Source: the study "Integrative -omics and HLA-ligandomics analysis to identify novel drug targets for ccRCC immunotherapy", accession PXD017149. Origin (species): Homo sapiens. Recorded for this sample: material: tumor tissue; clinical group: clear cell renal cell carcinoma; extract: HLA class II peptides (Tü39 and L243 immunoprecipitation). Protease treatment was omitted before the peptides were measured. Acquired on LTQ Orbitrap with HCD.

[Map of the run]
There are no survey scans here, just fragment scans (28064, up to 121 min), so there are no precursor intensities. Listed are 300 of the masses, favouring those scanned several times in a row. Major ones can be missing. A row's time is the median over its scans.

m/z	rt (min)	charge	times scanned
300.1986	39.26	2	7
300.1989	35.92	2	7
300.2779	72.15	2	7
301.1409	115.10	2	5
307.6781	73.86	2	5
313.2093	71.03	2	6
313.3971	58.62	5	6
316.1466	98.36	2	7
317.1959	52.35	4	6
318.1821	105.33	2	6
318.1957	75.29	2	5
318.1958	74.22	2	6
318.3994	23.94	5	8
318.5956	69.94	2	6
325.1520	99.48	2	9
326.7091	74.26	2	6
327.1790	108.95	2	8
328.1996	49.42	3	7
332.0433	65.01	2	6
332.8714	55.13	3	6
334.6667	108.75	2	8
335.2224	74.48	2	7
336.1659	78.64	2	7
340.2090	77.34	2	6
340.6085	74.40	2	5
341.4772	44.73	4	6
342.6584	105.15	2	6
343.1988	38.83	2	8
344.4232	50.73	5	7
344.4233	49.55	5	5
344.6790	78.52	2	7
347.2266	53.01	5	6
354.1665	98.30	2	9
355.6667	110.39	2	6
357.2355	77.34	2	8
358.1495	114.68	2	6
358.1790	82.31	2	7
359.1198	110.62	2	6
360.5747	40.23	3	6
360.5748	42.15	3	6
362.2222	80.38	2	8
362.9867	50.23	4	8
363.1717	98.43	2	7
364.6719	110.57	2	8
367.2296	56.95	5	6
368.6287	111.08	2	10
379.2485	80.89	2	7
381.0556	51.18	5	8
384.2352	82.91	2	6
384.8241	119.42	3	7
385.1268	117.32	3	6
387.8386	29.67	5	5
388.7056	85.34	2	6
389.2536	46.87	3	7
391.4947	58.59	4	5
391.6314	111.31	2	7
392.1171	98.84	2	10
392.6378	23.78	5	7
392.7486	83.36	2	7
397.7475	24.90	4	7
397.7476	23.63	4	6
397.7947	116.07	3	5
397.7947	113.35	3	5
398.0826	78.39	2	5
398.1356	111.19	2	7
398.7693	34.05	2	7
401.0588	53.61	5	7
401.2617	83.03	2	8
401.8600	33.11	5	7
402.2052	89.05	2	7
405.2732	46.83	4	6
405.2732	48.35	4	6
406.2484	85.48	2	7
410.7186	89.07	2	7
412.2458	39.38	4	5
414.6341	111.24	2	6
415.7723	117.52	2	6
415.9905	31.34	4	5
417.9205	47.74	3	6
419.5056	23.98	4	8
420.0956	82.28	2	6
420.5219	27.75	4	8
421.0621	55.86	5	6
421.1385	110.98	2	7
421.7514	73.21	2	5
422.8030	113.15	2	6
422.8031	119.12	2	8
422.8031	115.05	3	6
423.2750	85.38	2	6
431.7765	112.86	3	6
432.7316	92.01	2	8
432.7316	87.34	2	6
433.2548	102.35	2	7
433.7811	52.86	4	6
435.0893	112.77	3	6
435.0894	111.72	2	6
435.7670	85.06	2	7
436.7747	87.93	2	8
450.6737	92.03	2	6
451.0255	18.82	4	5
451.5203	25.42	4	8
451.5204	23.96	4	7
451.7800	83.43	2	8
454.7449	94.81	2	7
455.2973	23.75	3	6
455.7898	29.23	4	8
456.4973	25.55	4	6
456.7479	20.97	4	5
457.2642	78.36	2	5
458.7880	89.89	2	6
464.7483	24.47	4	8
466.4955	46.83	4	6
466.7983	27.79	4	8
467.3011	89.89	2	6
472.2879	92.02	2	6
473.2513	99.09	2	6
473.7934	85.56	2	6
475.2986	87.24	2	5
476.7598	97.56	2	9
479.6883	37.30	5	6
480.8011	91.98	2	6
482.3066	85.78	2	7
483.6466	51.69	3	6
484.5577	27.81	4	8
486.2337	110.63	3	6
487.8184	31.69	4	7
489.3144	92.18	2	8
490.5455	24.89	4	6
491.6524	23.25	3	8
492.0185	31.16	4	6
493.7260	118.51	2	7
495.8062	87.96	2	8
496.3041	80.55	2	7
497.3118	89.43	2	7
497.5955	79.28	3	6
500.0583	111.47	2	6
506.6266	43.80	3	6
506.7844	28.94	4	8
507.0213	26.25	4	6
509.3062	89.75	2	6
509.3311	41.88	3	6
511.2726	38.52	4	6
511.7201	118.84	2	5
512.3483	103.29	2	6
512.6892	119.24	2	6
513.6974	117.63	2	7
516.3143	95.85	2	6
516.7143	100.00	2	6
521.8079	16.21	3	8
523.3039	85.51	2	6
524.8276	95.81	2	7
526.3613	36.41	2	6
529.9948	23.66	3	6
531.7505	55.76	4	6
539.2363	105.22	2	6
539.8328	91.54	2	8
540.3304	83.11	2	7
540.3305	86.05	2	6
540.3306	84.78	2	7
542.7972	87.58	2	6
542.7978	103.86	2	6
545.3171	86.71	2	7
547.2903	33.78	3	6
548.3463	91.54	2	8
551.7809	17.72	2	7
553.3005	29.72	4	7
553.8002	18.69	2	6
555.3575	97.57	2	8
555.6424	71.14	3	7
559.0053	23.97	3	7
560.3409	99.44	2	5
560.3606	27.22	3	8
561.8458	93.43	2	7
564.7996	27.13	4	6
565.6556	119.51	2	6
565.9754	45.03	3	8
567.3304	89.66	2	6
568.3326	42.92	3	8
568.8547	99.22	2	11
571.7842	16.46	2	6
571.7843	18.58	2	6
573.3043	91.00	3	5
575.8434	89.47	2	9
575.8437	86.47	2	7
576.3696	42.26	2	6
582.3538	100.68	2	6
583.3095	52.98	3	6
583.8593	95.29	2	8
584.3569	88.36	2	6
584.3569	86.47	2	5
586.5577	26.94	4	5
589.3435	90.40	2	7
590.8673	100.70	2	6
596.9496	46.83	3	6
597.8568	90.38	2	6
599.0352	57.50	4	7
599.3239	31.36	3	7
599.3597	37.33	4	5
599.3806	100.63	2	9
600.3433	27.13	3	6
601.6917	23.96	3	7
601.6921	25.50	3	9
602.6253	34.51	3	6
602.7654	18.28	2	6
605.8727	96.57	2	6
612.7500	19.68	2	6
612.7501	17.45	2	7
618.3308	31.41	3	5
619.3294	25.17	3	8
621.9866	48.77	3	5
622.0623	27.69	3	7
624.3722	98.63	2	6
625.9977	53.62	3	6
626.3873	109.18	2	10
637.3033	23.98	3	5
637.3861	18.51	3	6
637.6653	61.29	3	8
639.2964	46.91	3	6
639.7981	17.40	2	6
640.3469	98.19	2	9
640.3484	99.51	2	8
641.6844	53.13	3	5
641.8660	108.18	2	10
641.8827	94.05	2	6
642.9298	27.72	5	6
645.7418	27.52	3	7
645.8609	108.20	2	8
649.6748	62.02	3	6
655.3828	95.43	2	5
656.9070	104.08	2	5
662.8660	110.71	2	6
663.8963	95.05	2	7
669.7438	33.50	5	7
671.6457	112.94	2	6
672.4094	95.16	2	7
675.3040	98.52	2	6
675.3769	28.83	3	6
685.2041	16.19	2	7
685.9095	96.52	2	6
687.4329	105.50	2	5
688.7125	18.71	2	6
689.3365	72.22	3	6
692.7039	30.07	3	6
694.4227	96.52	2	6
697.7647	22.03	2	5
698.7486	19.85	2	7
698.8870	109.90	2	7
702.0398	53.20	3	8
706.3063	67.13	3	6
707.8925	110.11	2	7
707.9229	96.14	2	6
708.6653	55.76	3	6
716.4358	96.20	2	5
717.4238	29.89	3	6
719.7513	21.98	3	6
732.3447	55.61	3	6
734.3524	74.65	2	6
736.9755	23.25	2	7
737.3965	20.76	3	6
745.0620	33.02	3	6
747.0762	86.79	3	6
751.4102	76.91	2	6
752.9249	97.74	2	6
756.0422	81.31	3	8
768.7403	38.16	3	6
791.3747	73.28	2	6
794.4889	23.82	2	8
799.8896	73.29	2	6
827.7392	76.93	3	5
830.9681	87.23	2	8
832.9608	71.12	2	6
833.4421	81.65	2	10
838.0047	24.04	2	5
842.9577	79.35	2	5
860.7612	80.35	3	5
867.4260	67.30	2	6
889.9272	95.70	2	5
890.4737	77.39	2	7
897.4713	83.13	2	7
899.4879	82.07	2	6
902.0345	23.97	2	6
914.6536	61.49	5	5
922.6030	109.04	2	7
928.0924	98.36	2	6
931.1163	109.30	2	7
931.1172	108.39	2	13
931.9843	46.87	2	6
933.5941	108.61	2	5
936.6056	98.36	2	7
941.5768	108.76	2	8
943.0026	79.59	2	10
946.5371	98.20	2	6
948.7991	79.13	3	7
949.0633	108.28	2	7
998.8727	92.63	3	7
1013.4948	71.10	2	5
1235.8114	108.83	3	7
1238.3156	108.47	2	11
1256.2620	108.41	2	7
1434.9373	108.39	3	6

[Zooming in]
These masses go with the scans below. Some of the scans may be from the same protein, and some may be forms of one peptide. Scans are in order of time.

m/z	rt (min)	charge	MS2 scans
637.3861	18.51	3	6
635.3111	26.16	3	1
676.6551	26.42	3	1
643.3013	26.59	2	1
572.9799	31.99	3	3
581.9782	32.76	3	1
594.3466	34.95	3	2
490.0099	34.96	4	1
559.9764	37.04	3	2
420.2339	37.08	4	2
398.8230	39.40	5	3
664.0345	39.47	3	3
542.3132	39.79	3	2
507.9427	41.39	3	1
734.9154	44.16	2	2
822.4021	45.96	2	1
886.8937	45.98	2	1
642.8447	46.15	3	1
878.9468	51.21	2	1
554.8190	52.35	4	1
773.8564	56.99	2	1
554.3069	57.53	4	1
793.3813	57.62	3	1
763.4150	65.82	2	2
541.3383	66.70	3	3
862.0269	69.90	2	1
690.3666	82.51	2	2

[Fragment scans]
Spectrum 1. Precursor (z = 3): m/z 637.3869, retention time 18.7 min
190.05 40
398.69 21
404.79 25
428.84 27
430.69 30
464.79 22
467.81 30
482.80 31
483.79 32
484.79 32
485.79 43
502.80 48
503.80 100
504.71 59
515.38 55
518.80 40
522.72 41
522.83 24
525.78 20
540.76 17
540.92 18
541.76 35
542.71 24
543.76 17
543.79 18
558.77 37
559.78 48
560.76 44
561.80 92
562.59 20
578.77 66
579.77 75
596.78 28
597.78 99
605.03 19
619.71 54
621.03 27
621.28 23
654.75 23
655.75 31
Assignment: none found

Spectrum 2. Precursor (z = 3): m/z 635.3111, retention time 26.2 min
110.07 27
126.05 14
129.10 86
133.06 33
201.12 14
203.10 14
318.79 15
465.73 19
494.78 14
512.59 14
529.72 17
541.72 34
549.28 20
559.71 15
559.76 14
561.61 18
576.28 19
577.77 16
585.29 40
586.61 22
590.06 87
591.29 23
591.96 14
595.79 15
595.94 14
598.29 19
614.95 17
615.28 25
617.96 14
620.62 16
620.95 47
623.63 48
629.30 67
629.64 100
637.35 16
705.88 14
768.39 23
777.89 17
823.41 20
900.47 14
Assignment: EEAKRTYEEGLKHEAN
Reliability: 0.90
Competing matches: none
From: Stress-induced-phosphoprotein 1 (STIP1, P31948)
Ions assigned:
133.06  y1
598.29  y5
768.39  y7
823.41  y14++
549.28  y14+++
559.76  b9-H2O++
777.89  b13-NH3++
629.30  parent-H2O+++
629.64  parent-NH3+++
110.07  immonium H

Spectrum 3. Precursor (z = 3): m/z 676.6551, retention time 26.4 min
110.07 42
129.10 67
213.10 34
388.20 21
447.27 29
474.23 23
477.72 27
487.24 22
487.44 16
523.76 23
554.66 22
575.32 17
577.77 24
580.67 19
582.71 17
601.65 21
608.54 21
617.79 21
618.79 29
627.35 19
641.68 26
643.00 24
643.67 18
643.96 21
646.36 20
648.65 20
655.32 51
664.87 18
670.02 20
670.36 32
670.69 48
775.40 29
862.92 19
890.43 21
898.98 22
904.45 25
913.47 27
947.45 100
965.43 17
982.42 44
Assignment: VGM[+15.9949]GQKDSYVGDEAQSKRG
Reliability: 0.90
Competing matches: none
From: Actin, cytoplasmic 2 (ACTG1, P63261) (or a close relative)
Ions assigned:
447.27  y4
575.32  y5
646.36  y6
775.40  y7
388.20  y7++
890.43  y8
947.45  y9
474.23  y9++
523.76  y10++
982.42  b9
129.10  a2
655.32  parent-CH4SO+++

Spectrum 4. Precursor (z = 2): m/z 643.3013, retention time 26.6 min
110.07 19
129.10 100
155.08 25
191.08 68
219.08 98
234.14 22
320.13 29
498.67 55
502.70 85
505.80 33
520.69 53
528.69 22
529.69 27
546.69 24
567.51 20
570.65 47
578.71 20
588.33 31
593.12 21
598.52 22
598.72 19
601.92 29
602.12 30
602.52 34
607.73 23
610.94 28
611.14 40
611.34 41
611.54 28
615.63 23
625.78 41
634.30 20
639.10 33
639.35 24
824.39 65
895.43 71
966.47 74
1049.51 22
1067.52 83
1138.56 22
Assignment: M[+15.9949]ATAASSSSLEKS
Reliability: 0.99
Competing matches: none
From: Actin, cytoplasmic 2 (ACTG1, P63261) (or a close relative)
Ions assigned:
234.14  y2
824.39  y8
895.43  y9
966.47  y10
1067.52  y11
1138.56  y12
219.08  b2
320.13  b3
1049.51  y11-H2O
155.08  b2-CH4SO
191.08  a2
634.30  parent-H2O++

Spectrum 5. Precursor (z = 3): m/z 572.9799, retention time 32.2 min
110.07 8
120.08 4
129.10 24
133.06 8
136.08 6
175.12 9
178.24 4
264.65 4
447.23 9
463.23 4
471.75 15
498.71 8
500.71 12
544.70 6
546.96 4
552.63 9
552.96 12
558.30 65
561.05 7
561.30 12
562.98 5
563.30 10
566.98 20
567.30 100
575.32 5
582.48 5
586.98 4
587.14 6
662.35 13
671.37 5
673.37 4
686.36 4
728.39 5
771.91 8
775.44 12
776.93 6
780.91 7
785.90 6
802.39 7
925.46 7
Assignment: TNRRVWELSKANSR
Reliability: 0.99
Competing matches: none
From: Antithrombin-III (SERPINC1, P01008)
Ions assigned:
175.12  y1
447.23  y4
575.32  y5
662.35  y6
775.44  y7
673.37  y11++
264.65  b4++
471.75  b7++
671.37  b11++
728.39  b12++
771.91  b13++
558.30  y5-NH3
925.46  b7-NH3
463.23  b7-NH3++
563.30  b9-NH3++
566.98  parent-H2O+++
567.30  parent-NH3+++

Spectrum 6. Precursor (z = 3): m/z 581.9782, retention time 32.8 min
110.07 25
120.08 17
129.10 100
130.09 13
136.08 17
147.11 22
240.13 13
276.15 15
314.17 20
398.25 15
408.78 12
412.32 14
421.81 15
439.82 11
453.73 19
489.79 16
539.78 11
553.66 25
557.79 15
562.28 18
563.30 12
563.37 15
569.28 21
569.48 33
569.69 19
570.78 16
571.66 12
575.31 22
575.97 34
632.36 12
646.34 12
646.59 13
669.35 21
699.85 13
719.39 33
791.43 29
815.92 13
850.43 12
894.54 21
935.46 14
Assignment: IQRPKADDTSAATIEK
Reliability: 0.90
Competing matches: none
From: WW domain-binding protein 11 (WBP11, Q9Y2W2)
Ions assigned:
147.11  y1
276.15  y2
632.36  y6
719.39  y7
935.46  y9
815.92  y15++
398.25  b3
129.10  y1-H2O
130.09  y1-NH3
669.35  b13-H2O++
575.97  parent-H2O+++

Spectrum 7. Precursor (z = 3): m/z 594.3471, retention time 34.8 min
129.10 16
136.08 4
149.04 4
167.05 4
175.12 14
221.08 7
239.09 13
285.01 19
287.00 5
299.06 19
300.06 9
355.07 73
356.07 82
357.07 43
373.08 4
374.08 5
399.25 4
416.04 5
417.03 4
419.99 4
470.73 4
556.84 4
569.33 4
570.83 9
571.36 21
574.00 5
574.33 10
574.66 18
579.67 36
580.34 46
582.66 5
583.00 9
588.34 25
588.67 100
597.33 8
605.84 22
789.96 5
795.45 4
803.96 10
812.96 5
Assignment: RAGTVRRQAVDVSPLR
Reliability: 0.90
Competing matches: none
From: Small ribosomal subunit protein uS7 (RPS5, P46782)
Ions assigned:
175.12  y1
571.36  y5
570.83  y10++
812.96  y15++
399.25  b7++
605.84  b11++
803.96  b15++
597.33  b11-NH3++
795.45  b15-NH3++
588.34  parent-H2O+++
588.67  parent-NH3+++

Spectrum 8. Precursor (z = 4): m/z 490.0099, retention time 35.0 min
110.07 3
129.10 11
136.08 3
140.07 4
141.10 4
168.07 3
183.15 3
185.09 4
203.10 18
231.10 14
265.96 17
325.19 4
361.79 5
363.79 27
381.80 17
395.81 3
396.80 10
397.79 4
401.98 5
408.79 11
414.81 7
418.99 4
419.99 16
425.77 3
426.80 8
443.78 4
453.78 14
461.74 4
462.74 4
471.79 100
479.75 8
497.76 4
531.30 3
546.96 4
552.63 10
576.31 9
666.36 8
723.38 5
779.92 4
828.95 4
Assignment: TEAPLNPKANREKM[+15.9949]TQI
Reliability: 0.90
Competing matches: none
From: Actin, cytoplasmic 2 (ACTG1, P63261) (or a close relative)
Ions assigned:
666.36  y11++
779.92  y13++
552.63  y14+++
576.31  y15+++
231.10  b2
203.10  a2

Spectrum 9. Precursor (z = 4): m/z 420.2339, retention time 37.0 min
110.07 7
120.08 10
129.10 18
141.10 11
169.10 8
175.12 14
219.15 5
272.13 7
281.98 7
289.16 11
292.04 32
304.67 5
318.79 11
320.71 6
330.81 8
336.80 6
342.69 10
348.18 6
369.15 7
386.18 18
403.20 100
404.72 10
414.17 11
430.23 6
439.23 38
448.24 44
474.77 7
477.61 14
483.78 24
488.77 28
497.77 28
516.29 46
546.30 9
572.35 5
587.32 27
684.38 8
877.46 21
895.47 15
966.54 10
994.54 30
Assignment: LSHNRISSVPAINNR
Reliability: 0.99
Competing matches: none
From: Prolargin (PRELP, P51888)
Ions assigned:
175.12  y1
289.16  y2
403.20  y3
516.29  y4
587.32  y5
684.38  y6
342.69  y6++
304.67  b5++
404.72  b7++
895.47  b8
448.24  b8++
994.54  b9
497.77  b9++
546.30  b10++
272.13  y2-NH3
386.18  y3-NH3
877.46  b8-H2O
439.23  b8-H2O++
488.77  b9-H2O++
966.54  a9
141.10  int(PA-CO)
169.10  int(PA)
110.07  immonium H

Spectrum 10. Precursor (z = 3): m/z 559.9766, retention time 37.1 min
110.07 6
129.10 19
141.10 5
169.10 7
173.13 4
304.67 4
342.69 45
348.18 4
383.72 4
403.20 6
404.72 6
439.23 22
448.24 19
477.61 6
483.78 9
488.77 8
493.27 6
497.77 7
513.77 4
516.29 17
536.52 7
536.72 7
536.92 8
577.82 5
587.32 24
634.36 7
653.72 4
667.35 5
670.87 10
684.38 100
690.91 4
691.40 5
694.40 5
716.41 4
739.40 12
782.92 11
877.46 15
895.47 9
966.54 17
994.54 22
Same neutral mass as scan 9, at another charge and at about the same time. Shared peaks include scan 9's b8++, b9, b9++, y3, y4, y5, y6 and y6++.
Assignment: LSHNRISSVPAINNR
Reliability: 0.99
Competing matches: none
From: Prolargin (PRELP, P51888)
Ions assigned:
403.20  y3
516.29  y4
587.32  y5
684.38  y6
342.69  y6++
670.87  y12++
739.40  y13++
493.27  y13+++
782.92  y14++
304.67  b5++
404.72  b7++
895.47  b8
448.24  b8++
994.54  b9
497.77  b9++
667.35  y6-NH3
877.46  b8-H2O
439.23  b8-H2O++
488.77  b9-H2O++
173.13  a2
966.54  a9
141.10  int(PA-CO)
169.10  int(PA)
110.07  immonium H

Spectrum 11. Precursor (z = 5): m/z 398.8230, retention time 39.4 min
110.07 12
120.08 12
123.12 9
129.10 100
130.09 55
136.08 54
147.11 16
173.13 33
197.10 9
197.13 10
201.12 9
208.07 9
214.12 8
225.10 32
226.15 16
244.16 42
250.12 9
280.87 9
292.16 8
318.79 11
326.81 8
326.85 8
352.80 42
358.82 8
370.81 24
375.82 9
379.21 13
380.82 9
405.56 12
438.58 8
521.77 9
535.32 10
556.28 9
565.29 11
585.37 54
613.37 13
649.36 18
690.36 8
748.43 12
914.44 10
Assignment: SHLRQYEKSIVNYKPK
Reliability: 0.99
Competing matches: none
From: Alpha-actinin-1 (ACTN1, P12814)
Ions assigned:
147.11  y1
244.16  y2
535.32  y4
649.36  y5
748.43  y6
225.10  b2
914.44  b7
521.77  b8++
565.29  b9++
129.10  y1-H2O
130.09  y1-NH3
226.15  y2-H2O
556.28  b9-H2O++
197.10  a2
110.07  immonium H
136.08  immonium Y

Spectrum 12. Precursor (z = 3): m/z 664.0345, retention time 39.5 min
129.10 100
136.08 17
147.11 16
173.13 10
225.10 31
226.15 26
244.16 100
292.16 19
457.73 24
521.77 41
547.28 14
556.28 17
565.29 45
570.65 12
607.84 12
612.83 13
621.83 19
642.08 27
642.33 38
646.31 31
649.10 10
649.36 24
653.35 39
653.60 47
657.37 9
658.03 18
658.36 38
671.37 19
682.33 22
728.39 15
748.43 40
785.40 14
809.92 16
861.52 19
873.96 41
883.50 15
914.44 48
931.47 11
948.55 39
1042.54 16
The same neutral mass as scan 11, at another charge and at about the same time. Recurring here: scan 11's b2, b7, b8++, b9++, y1, y2, y5 and y6.
Assignment: SHLRQYEKSIVNYKPK
Reliability: 0.99
Competing matches: none
From: Alpha-actinin-1 (ACTN1, P12814)
Ions assigned:
147.11  y1
244.16  y2
649.36  y5
748.43  y6
861.52  y7
948.55  y8
883.50  y14++
225.10  b2
785.40  b6
914.44  b7
457.73  b7++
1042.54  b8
521.77  b8++
565.29  b9++
621.83  b10++
671.37  b11++
728.39  b12++
809.92  b13++
873.96  b14++
129.10  y1-H2O
226.15  y2-H2O
556.28  b9-H2O++
612.83  b10-H2O++
658.03  parent-H2O+++
658.36  parent-NH3+++
292.16  int(YK)
136.08  immonium Y

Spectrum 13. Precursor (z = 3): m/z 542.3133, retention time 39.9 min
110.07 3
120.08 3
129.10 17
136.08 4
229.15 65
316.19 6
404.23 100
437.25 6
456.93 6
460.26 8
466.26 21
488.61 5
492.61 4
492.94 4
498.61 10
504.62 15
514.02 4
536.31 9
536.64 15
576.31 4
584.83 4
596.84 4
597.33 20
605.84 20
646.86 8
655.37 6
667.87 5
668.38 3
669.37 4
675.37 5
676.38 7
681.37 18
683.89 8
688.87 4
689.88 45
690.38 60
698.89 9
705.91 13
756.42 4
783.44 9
Assignment: RAGTVRRQAVDVSPL
Reliability: 0.60
Competing matches: none
From: Small ribosomal subunit protein uS7 (RPS5, P46782), if the peptide is right
Ions assigned:
229.15  y2
316.19  y3
605.84  b11++
655.37  b12++
698.89  b13++
596.84  b11-H2O++
597.33  b11-NH3++
646.86  b12-NH3++
689.88  b13-H2O++
690.38  b13-NH3++
536.31  parent-H2O+++
536.64  parent-NH3+++

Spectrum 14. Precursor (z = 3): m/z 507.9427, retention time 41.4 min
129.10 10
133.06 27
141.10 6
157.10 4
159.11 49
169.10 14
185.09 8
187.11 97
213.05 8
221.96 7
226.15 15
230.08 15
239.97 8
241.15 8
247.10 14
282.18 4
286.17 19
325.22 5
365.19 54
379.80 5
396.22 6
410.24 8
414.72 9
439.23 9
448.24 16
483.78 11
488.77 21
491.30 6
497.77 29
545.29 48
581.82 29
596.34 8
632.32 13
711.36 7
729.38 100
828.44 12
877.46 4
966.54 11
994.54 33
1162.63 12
Relative to scan 9, this peptide measures about 156.10 Da lighter. Recurring here: scan 9's b8++, b9 and b9++. Moved by the same mass: that scan's y2 to 133.06 (y1 here), y3 to 247.10 (y2 here).
Assignment: LSHNRISSVPAINN
Reliability: 0.90
Competing matches: none
From: Prolargin (PRELP, P51888)
Ions assigned:
133.06  y1
247.10  y2
448.24  b8++
994.54  b9
497.77  b9++
1162.63  b11
581.82  b11++
230.08  y2-NH3
877.46  b8-H2O
439.23  b8-H2O++
488.77  b9-H2O++
966.54  a9
282.18  int(PAI)
396.22  int(PAIN)

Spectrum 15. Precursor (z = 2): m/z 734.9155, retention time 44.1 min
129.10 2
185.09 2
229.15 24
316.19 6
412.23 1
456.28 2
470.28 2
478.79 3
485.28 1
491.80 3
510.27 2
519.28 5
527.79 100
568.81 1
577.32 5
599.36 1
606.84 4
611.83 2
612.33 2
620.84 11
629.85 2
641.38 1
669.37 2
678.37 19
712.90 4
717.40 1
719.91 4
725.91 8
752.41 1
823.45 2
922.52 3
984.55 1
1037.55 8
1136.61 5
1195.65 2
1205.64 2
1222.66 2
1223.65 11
Assignment: AGTVRRQAVDVSPL
Reliability: 0.99
Competing matches: none
From: Small ribosomal subunit protein uS7 (RPS5, P46782)
Ions assigned:
229.15  y2
316.19  y3
984.55  y9
485.28  b5
641.38  b6
470.28  b9++
527.79  b10++
577.32  b11++
620.84  b12++
669.37  b13++
752.41  b7-NH3
823.45  b8-NH3
412.23  b8-NH3++
922.52  b9-NH3
1037.55  b10-NH3
519.28  b10-NH3++
1136.61  b11-NH3
568.81  b11-NH3++
1222.66  b12-H2O
1223.65  b12-NH3
611.83  b12-H2O++
612.33  b12-NH3++
725.91  parent-H2O++
185.09  int(SP)

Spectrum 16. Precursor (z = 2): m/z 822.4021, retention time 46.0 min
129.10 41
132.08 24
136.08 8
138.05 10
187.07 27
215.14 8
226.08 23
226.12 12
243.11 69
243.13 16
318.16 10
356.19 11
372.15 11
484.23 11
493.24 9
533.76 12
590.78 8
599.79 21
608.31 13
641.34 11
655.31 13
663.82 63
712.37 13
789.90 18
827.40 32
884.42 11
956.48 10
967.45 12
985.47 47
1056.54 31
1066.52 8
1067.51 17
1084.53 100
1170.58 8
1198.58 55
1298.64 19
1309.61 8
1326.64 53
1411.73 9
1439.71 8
Assignment: NQELRADGTVNQIEG
Reliability: 0.99
Competing matches: none
From: Apolipoprotein D (APOD, P05090)
Ions assigned:
318.16  y3
243.11  b2
372.15  b3
641.34  b5
712.37  b6
827.40  b7
884.42  b8
985.47  b9
493.24  b9++
1084.53  b10
1198.58  b11
599.79  b11++
1326.64  b12
663.82  b12++
1439.71  b13
187.07  y2-H2O
226.08  b2-NH3
967.45  b9-H2O
484.23  b9-H2O++
1066.52  b10-H2O
1067.51  b10-NH3
533.76  b10-H2O++
590.78  b11-H2O++
1309.61  b12-NH3
655.31  b12-NH3++
1056.54  a10
1170.58  a11
1298.64  a12
1411.73  a13
215.14  int(EL-CO)
243.13  int(EL)
356.19  int(NQI)

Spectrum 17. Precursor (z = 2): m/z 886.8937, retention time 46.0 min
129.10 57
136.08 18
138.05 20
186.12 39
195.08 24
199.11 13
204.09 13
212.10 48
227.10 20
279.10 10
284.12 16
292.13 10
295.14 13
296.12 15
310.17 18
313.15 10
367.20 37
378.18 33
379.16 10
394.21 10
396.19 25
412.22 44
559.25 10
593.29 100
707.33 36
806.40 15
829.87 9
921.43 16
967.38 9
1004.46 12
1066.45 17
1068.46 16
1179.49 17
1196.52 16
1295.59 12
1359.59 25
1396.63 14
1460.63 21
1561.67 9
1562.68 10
Assignment: NPTTYQM[+15.9949]DVNPEGKY
Reliability: 0.99
Competing matches: none
From: Epidermal growth factor receptor (EGFR, P00533)
Ions assigned:
310.17  y2
367.20  y3
593.29  y5
707.33  y6
806.40  y7
921.43  y8
1068.46  y9
1196.52  y10
1359.59  y11
1460.63  y12
1561.67  y13
829.87  y14++
212.10  b2
313.15  b3
967.38  b8
1066.45  b9
1004.46  y9-CH4SO
1179.49  y10-NH3
1295.59  y11-CH4SO
1396.63  y12-CH4SO
195.08  b2-NH3
295.14  b3-H2O
296.12  b3-NH3
396.19  b4-H2O
559.25  b5-H2O
186.12  int(GK)
199.11  int(PT)
227.10  int(PE)
284.12  int(PEG)
292.13  int(YQ)
412.22  int(PEGK)
136.08  immonium Y
1562.68  y13 isotope

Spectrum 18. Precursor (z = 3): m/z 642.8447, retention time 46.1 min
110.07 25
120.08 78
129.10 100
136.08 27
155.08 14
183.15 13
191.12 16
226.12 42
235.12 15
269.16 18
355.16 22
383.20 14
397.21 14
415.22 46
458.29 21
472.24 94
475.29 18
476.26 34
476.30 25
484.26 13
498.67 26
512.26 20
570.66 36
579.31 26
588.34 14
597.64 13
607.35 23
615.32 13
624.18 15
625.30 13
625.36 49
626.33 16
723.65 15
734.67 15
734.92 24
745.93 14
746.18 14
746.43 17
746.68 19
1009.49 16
Assignment: not identified

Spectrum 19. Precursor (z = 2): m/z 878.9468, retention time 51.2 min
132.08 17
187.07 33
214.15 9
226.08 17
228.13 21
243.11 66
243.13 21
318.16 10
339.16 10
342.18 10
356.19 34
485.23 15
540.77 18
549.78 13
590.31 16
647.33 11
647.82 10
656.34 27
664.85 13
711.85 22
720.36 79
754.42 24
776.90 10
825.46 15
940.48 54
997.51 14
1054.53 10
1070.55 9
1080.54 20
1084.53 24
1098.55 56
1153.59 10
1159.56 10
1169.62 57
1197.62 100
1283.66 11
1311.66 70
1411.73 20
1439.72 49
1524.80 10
Against scan 16, this peptide measures about 113.09 Da heavier. Recurring here: that scan's y3. Shifted by that mass: scan 16's b2 to 356.19 (b3 here), b3 to 485.23 (b4 here), b5 to 754.42 (b6 here), b6 to 825.46 (b7 here), b7 to 940.48 (b8 here).
Assignment: LNQELRADGTVNQIEG
Reliability: 0.99
Competing matches: none
From: Apolipoprotein D (APOD, P05090)
Ions assigned:
318.16  y3
1159.56  y11
228.13  b2
356.19  b3
485.23  b4
754.42  b6
825.46  b7
940.48  b8
997.51  b9
1098.55  b10
549.78  b10++
1197.62  b11
1311.66  b12
656.34  b12++
1439.72  b13
720.36  b13++
776.90  b14++
187.07  y2-H2O
339.16  b3-NH3
1080.54  b10-H2O
540.77  b10-H2O++
590.31  b11-H2O++
647.33  b12-H2O++
647.82  b12-NH3++
711.85  b13-NH3++
1070.55  a10
1169.62  a11
1283.66  a12
1411.73  a13
243.11  int(NQ)
243.13  int(EL)
342.18  int(VNQ)

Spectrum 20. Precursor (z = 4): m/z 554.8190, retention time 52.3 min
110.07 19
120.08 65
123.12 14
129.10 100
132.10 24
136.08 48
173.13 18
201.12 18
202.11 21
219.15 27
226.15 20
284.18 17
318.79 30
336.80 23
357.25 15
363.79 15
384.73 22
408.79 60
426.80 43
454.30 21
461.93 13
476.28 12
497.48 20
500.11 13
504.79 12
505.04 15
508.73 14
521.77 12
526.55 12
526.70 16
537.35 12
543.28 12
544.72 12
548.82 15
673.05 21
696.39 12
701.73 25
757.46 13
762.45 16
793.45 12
Assignment: LSHLRQYEKSIVNYKPKI
Reliability: 0.90
Competing matches: none
From: Alpha-actinin-1 (ACTN1, P12814)
Ions assigned:
132.10  y1
357.25  y3
762.45  y6
504.79  y16++++
701.73  y17+++
526.55  y17++++
201.12  b2
173.13  a2
110.07  immonium H
136.08  immonium Y
505.04  y16++++ isotope

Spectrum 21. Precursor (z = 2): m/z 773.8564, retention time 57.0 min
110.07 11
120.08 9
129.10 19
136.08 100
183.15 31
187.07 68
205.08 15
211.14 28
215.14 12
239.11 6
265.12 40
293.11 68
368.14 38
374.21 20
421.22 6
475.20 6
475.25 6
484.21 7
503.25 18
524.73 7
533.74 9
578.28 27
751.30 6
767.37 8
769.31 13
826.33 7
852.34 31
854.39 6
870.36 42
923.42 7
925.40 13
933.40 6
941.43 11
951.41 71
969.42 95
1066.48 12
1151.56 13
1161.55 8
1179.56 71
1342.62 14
Assignment: DSGDGVTHTVPIYEG
Reliability: 0.90
Competing matches: none
From: Actin, cytoplasmic 2 (ACTG1, P63261) (or a close relative)
Ions assigned:
205.08  y2
368.14  y3
578.28  y5
769.31  b8
870.36  b9
969.42  b10
1066.48  b11
533.74  b11++
1179.56  b12
1342.62  b13
187.07  y2-H2O
751.30  b8-H2O
852.34  b9-H2O
951.41  b10-H2O
524.73  b11-H2O++
1161.55  b12-H2O
941.43  a10
1151.56  a12
183.15  int(PI-CO)
211.14  int(PI)
239.11  int(TH)
265.12  int(YE-CO)
293.11  int(YE)
374.21  int(PIY)
503.25  int(PIYE)
110.07  immonium H
136.08  immonium Y

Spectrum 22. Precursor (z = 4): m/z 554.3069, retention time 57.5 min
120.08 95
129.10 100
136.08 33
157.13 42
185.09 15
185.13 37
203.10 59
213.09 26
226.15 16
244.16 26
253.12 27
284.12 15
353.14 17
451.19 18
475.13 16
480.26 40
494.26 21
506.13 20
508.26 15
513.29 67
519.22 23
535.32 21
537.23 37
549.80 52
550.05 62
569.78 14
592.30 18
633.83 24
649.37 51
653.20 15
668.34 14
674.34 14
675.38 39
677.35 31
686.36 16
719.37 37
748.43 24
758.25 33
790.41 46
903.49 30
Compared with scan 12, the neutral mass is about 224.12 Da heavier. Shared peaks include scan 12's y2, y5 and y6. Moved by the same mass, divided by the ion's charge: scan 12's b7++ to 569.78 (b9++ here), b8++ to 633.83 (b10++ here), b9++ to 677.35 (b11++ here).
Assignment: [-17.0265]-QLSHLRQYEKSIVNYKPK
Reliability: 0.90
Competing matches: none
From: Alpha-actinin-1 (ACTN1, P12814)
Ions assigned:
244.16  y2
535.32  y4
649.37  y5
748.43  y6
569.78  b9++
633.83  b10++
677.35  b11++
129.10  y1-H2O
226.15  y2-H2O
668.34  b11-H2O++
549.80  parent-H2O++++
550.05  parent-NH3++++
136.08  immonium Y

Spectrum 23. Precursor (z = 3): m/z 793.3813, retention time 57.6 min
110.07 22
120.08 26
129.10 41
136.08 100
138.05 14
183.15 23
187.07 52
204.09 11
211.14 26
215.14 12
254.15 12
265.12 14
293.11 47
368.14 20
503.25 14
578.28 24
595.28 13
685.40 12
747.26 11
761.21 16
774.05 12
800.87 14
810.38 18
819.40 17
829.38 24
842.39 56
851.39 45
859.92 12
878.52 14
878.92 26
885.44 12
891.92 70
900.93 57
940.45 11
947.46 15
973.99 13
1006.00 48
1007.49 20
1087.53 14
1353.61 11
Assignment: GRTTGIVM[+15.9949]DSGDGVTHTVPIYEG
Reliability: 0.90
Competing matches: none
From: Actin, cytoplasmic 2 (ACTG1, P63261) (or a close relative)
Ions assigned:
368.14  y3
578.28  y5
685.40  b7
947.46  b9
800.87  b16++
851.39  b17++
900.93  b18++
1006.00  b20++
1087.53  b21++
187.07  y2-H2O
842.39  b17-H2O++
891.92  b18-H2O++
940.45  b19-H2O++
183.15  int(PI-CO)
211.14  int(PI)
265.12  int(YE-CO)
293.11  int(YE)
503.25  int(PIYE)
110.07  immonium H
136.08  immonium Y

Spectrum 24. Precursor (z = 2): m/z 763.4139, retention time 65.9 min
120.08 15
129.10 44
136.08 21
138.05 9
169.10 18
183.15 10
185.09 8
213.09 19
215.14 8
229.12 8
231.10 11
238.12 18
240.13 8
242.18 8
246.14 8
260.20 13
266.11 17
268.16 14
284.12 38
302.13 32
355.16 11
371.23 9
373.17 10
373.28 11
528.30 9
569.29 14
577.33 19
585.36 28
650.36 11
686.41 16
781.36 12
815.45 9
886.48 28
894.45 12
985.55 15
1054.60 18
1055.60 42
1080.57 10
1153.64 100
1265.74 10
Assignment: ETAAPAVAETPDIKL
Reliability: 0.90
Competing matches: none
From: Small ribosomal subunit protein uS7 (RPS5, P46782)
Ions assigned:
260.20  y2
373.28  y3
585.36  y5
686.41  y6
815.45  y7
886.48  y8
985.55  y9
1153.64  y11
577.33  y11++
231.10  b2
302.13  b3
373.17  b4
242.18  y2-H2O
213.09  b2-H2O
284.12  b3-H2O
355.16  b4-H2O
169.10  int(AP)
229.12  int(DI)
240.13  int(AAP)
268.16  int(PAV)
569.29  int(PAVAET)

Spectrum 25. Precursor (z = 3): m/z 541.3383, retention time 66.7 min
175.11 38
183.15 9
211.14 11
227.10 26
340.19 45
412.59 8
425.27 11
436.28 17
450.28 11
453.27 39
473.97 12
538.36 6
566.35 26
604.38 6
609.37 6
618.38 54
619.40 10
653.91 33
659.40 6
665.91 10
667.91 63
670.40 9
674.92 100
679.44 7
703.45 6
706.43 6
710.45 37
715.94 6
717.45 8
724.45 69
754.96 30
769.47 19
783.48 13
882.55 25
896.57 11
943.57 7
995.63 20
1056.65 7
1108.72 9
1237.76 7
Assignment: IPEIIIKVRGTQVVG
Reliability: 0.99
Competing matches: none
From: Coagulation factor XIII A chain (F13A1, P00488)
Ions assigned:
175.11  y2
943.57  y9
1056.65  y10
706.43  y13++
754.96  y14++
211.14  b2
340.19  b3
453.27  b4
566.35  b5
679.44  b6
674.92  b12++
724.45  b13++
665.91  b12-H2O++
715.94  b13-NH3++
183.15  a2
425.27  a4
538.36  a5
227.10  int(PE)

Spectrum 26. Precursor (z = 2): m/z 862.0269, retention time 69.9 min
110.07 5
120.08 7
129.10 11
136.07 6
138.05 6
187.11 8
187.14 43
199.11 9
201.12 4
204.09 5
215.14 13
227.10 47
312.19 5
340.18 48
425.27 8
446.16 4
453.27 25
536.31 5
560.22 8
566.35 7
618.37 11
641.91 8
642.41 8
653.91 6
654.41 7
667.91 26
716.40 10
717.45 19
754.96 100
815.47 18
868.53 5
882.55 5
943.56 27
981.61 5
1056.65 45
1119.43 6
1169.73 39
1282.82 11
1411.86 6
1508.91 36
Relative to scan 25, the neutral mass is about 101.05 Da heavier. Recurring here: scan 25's y9, y10 and y14++. Shifted by that mass: scan 25's b2 to 312.19 (b3 here).
Assignment: TIPEIIIKVRGTQVVG
Reliability: 0.99
Competing matches: none
From: Coagulation factor XIII A chain (F13A1, P00488)
Ions assigned:
716.40  y7
815.47  y8
943.56  y9
1056.65  y10
1169.73  y11
1282.82  y12
641.91  y12++
1411.86  y13
1508.91  y14
754.96  y14++
215.14  b2
312.19  b3
536.31  b5-H2O
187.14  a2
199.11  int(PE-CO)
227.10  int(PE)
340.18  int(IPE)
453.27  int(IPEI)
566.35  int(PEIII)
642.41  y12++ isotope

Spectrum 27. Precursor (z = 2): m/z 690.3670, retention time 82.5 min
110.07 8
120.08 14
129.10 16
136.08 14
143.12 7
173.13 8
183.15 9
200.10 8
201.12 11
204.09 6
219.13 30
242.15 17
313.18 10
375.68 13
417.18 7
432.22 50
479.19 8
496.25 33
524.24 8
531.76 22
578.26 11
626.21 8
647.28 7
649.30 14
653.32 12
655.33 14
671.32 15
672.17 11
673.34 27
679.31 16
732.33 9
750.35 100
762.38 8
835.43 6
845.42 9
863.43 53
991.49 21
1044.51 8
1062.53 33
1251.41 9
Assignment: TPAM[+15.9949]YVAIQAVLS
Reliability: 0.98
Competing matches: none
From: Actin, cytoplasmic 2 (ACTG1, P63261) (or a close relative)
Ions assigned:
219.13  y2
417.18  b4
679.31  b6
750.35  b7
863.43  b8
991.49  b9
1062.53  b10
201.12  y2-H2O
732.33  b7-H2O
845.42  b8-H2O
1044.51  b10-H2O
242.15  a3
835.43  a8
200.10  int(QA)
313.18  int(AIQ)
479.19  int(PAM[+15.9949]Y)
578.26  int(PAM[+15.9949]YV)
649.30  int(PAM[+15.9949]YVA)
136.08  immonium Y

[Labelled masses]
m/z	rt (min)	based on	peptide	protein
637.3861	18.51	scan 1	unknown	-
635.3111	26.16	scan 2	EEAKRTYEEGLKHEAN	STIP1
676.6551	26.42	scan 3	VGM[+15.9949]GQKDSYVGDEAQSKRG	ACTG1 (or a close relative)
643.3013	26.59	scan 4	M[+15.9949]ATAASSSSLEKS	ACTG1 (or a close relative)
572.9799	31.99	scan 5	TNRRVWELSKANSR	SERPINC1
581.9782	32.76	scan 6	IQRPKADDTSAATIEK	WBP11
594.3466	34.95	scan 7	RAGTVRRQAVDVSPLR	RPS5
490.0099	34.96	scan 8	TEAPLNPKANREKM[+15.9949]TQI	ACTG1 (or a close relative)
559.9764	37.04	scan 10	LSHNRISSVPAINNR	PRELP
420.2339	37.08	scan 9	LSHNRISSVPAINNR	PRELP
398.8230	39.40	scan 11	SHLRQYEKSIVNYKPK	ACTN1
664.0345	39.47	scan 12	SHLRQYEKSIVNYKPK	ACTN1
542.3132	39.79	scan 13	RAGTVRRQAVDVSPL (uncertain)	RPS5, if the peptide is right
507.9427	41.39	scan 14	LSHNRISSVPAINN	PRELP
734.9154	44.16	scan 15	AGTVRRQAVDVSPL	RPS5
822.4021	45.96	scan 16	NQELRADGTVNQIEG	APOD
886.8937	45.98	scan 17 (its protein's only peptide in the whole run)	NPTTYQM[+15.9949]DVNPEGKY	EGFR (rests on one peptide)
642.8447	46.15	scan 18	unknown	-
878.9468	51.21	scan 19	LNQELRADGTVNQIEG	APOD
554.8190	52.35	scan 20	LSHLRQYEKSIVNYKPKI	ACTN1
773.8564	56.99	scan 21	DSGDGVTHTVPIYEG	ACTG1 (or a close relative)
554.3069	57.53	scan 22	[-17.0265]-QLSHLRQYEKSIVNYKPK	ACTN1
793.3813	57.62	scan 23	GRTTGIVM[+15.9949]DSGDGVTHTVPIYEG	ACTG1 (or a close relative)
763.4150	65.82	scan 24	ETAAPAVAETPDIKL	RPS5
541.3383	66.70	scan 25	IPEIIIKVRGTQVVG	F13A1
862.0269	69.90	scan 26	TIPEIIIKVRGTQVVG	F13A1
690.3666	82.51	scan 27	TPAM[+15.9949]YVAIQAVLS	ACTG1 (or a close relative)

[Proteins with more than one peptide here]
- Scans 3, 4, 8, 21, 23 and 27: 6 peptides of Actin, cytoplasmic 2 (ACTG1, P63261). These scans cover residues 45-63, 106-122, 129-141, 146-168 and 227-239 of its 375 residues. Each could also come from a close relative.
- Scans 7, 15 and 24: 3 peptides of Small ribosomal subunit protein uS7 (RPS5, P46782). These scans cover residues 5-19 and 130-145 of its 204 residues. Scan 13 may belong here too.
- Scans 9, 10 and 14: 2 peptides of Prolargin (PRELP, P51888). These scans cover residues 298-312 of its 382 residues.
- Scans 11, 12, 20 and 22: 3 peptides of Alpha-actinin-1 (ACTN1, P12814). These scans cover residues 667-685 of its 892 residues.
- Scans 16 and 19: 2 peptides of Apolipoprotein D (APOD, P05090). These scans cover residues 77-92 of its 189 residues.
- Scans 25 and 26: 2 peptides of Coagulation factor XIII A chain (F13A1, P00488). These scans cover residues 629-644 of its 732 residues.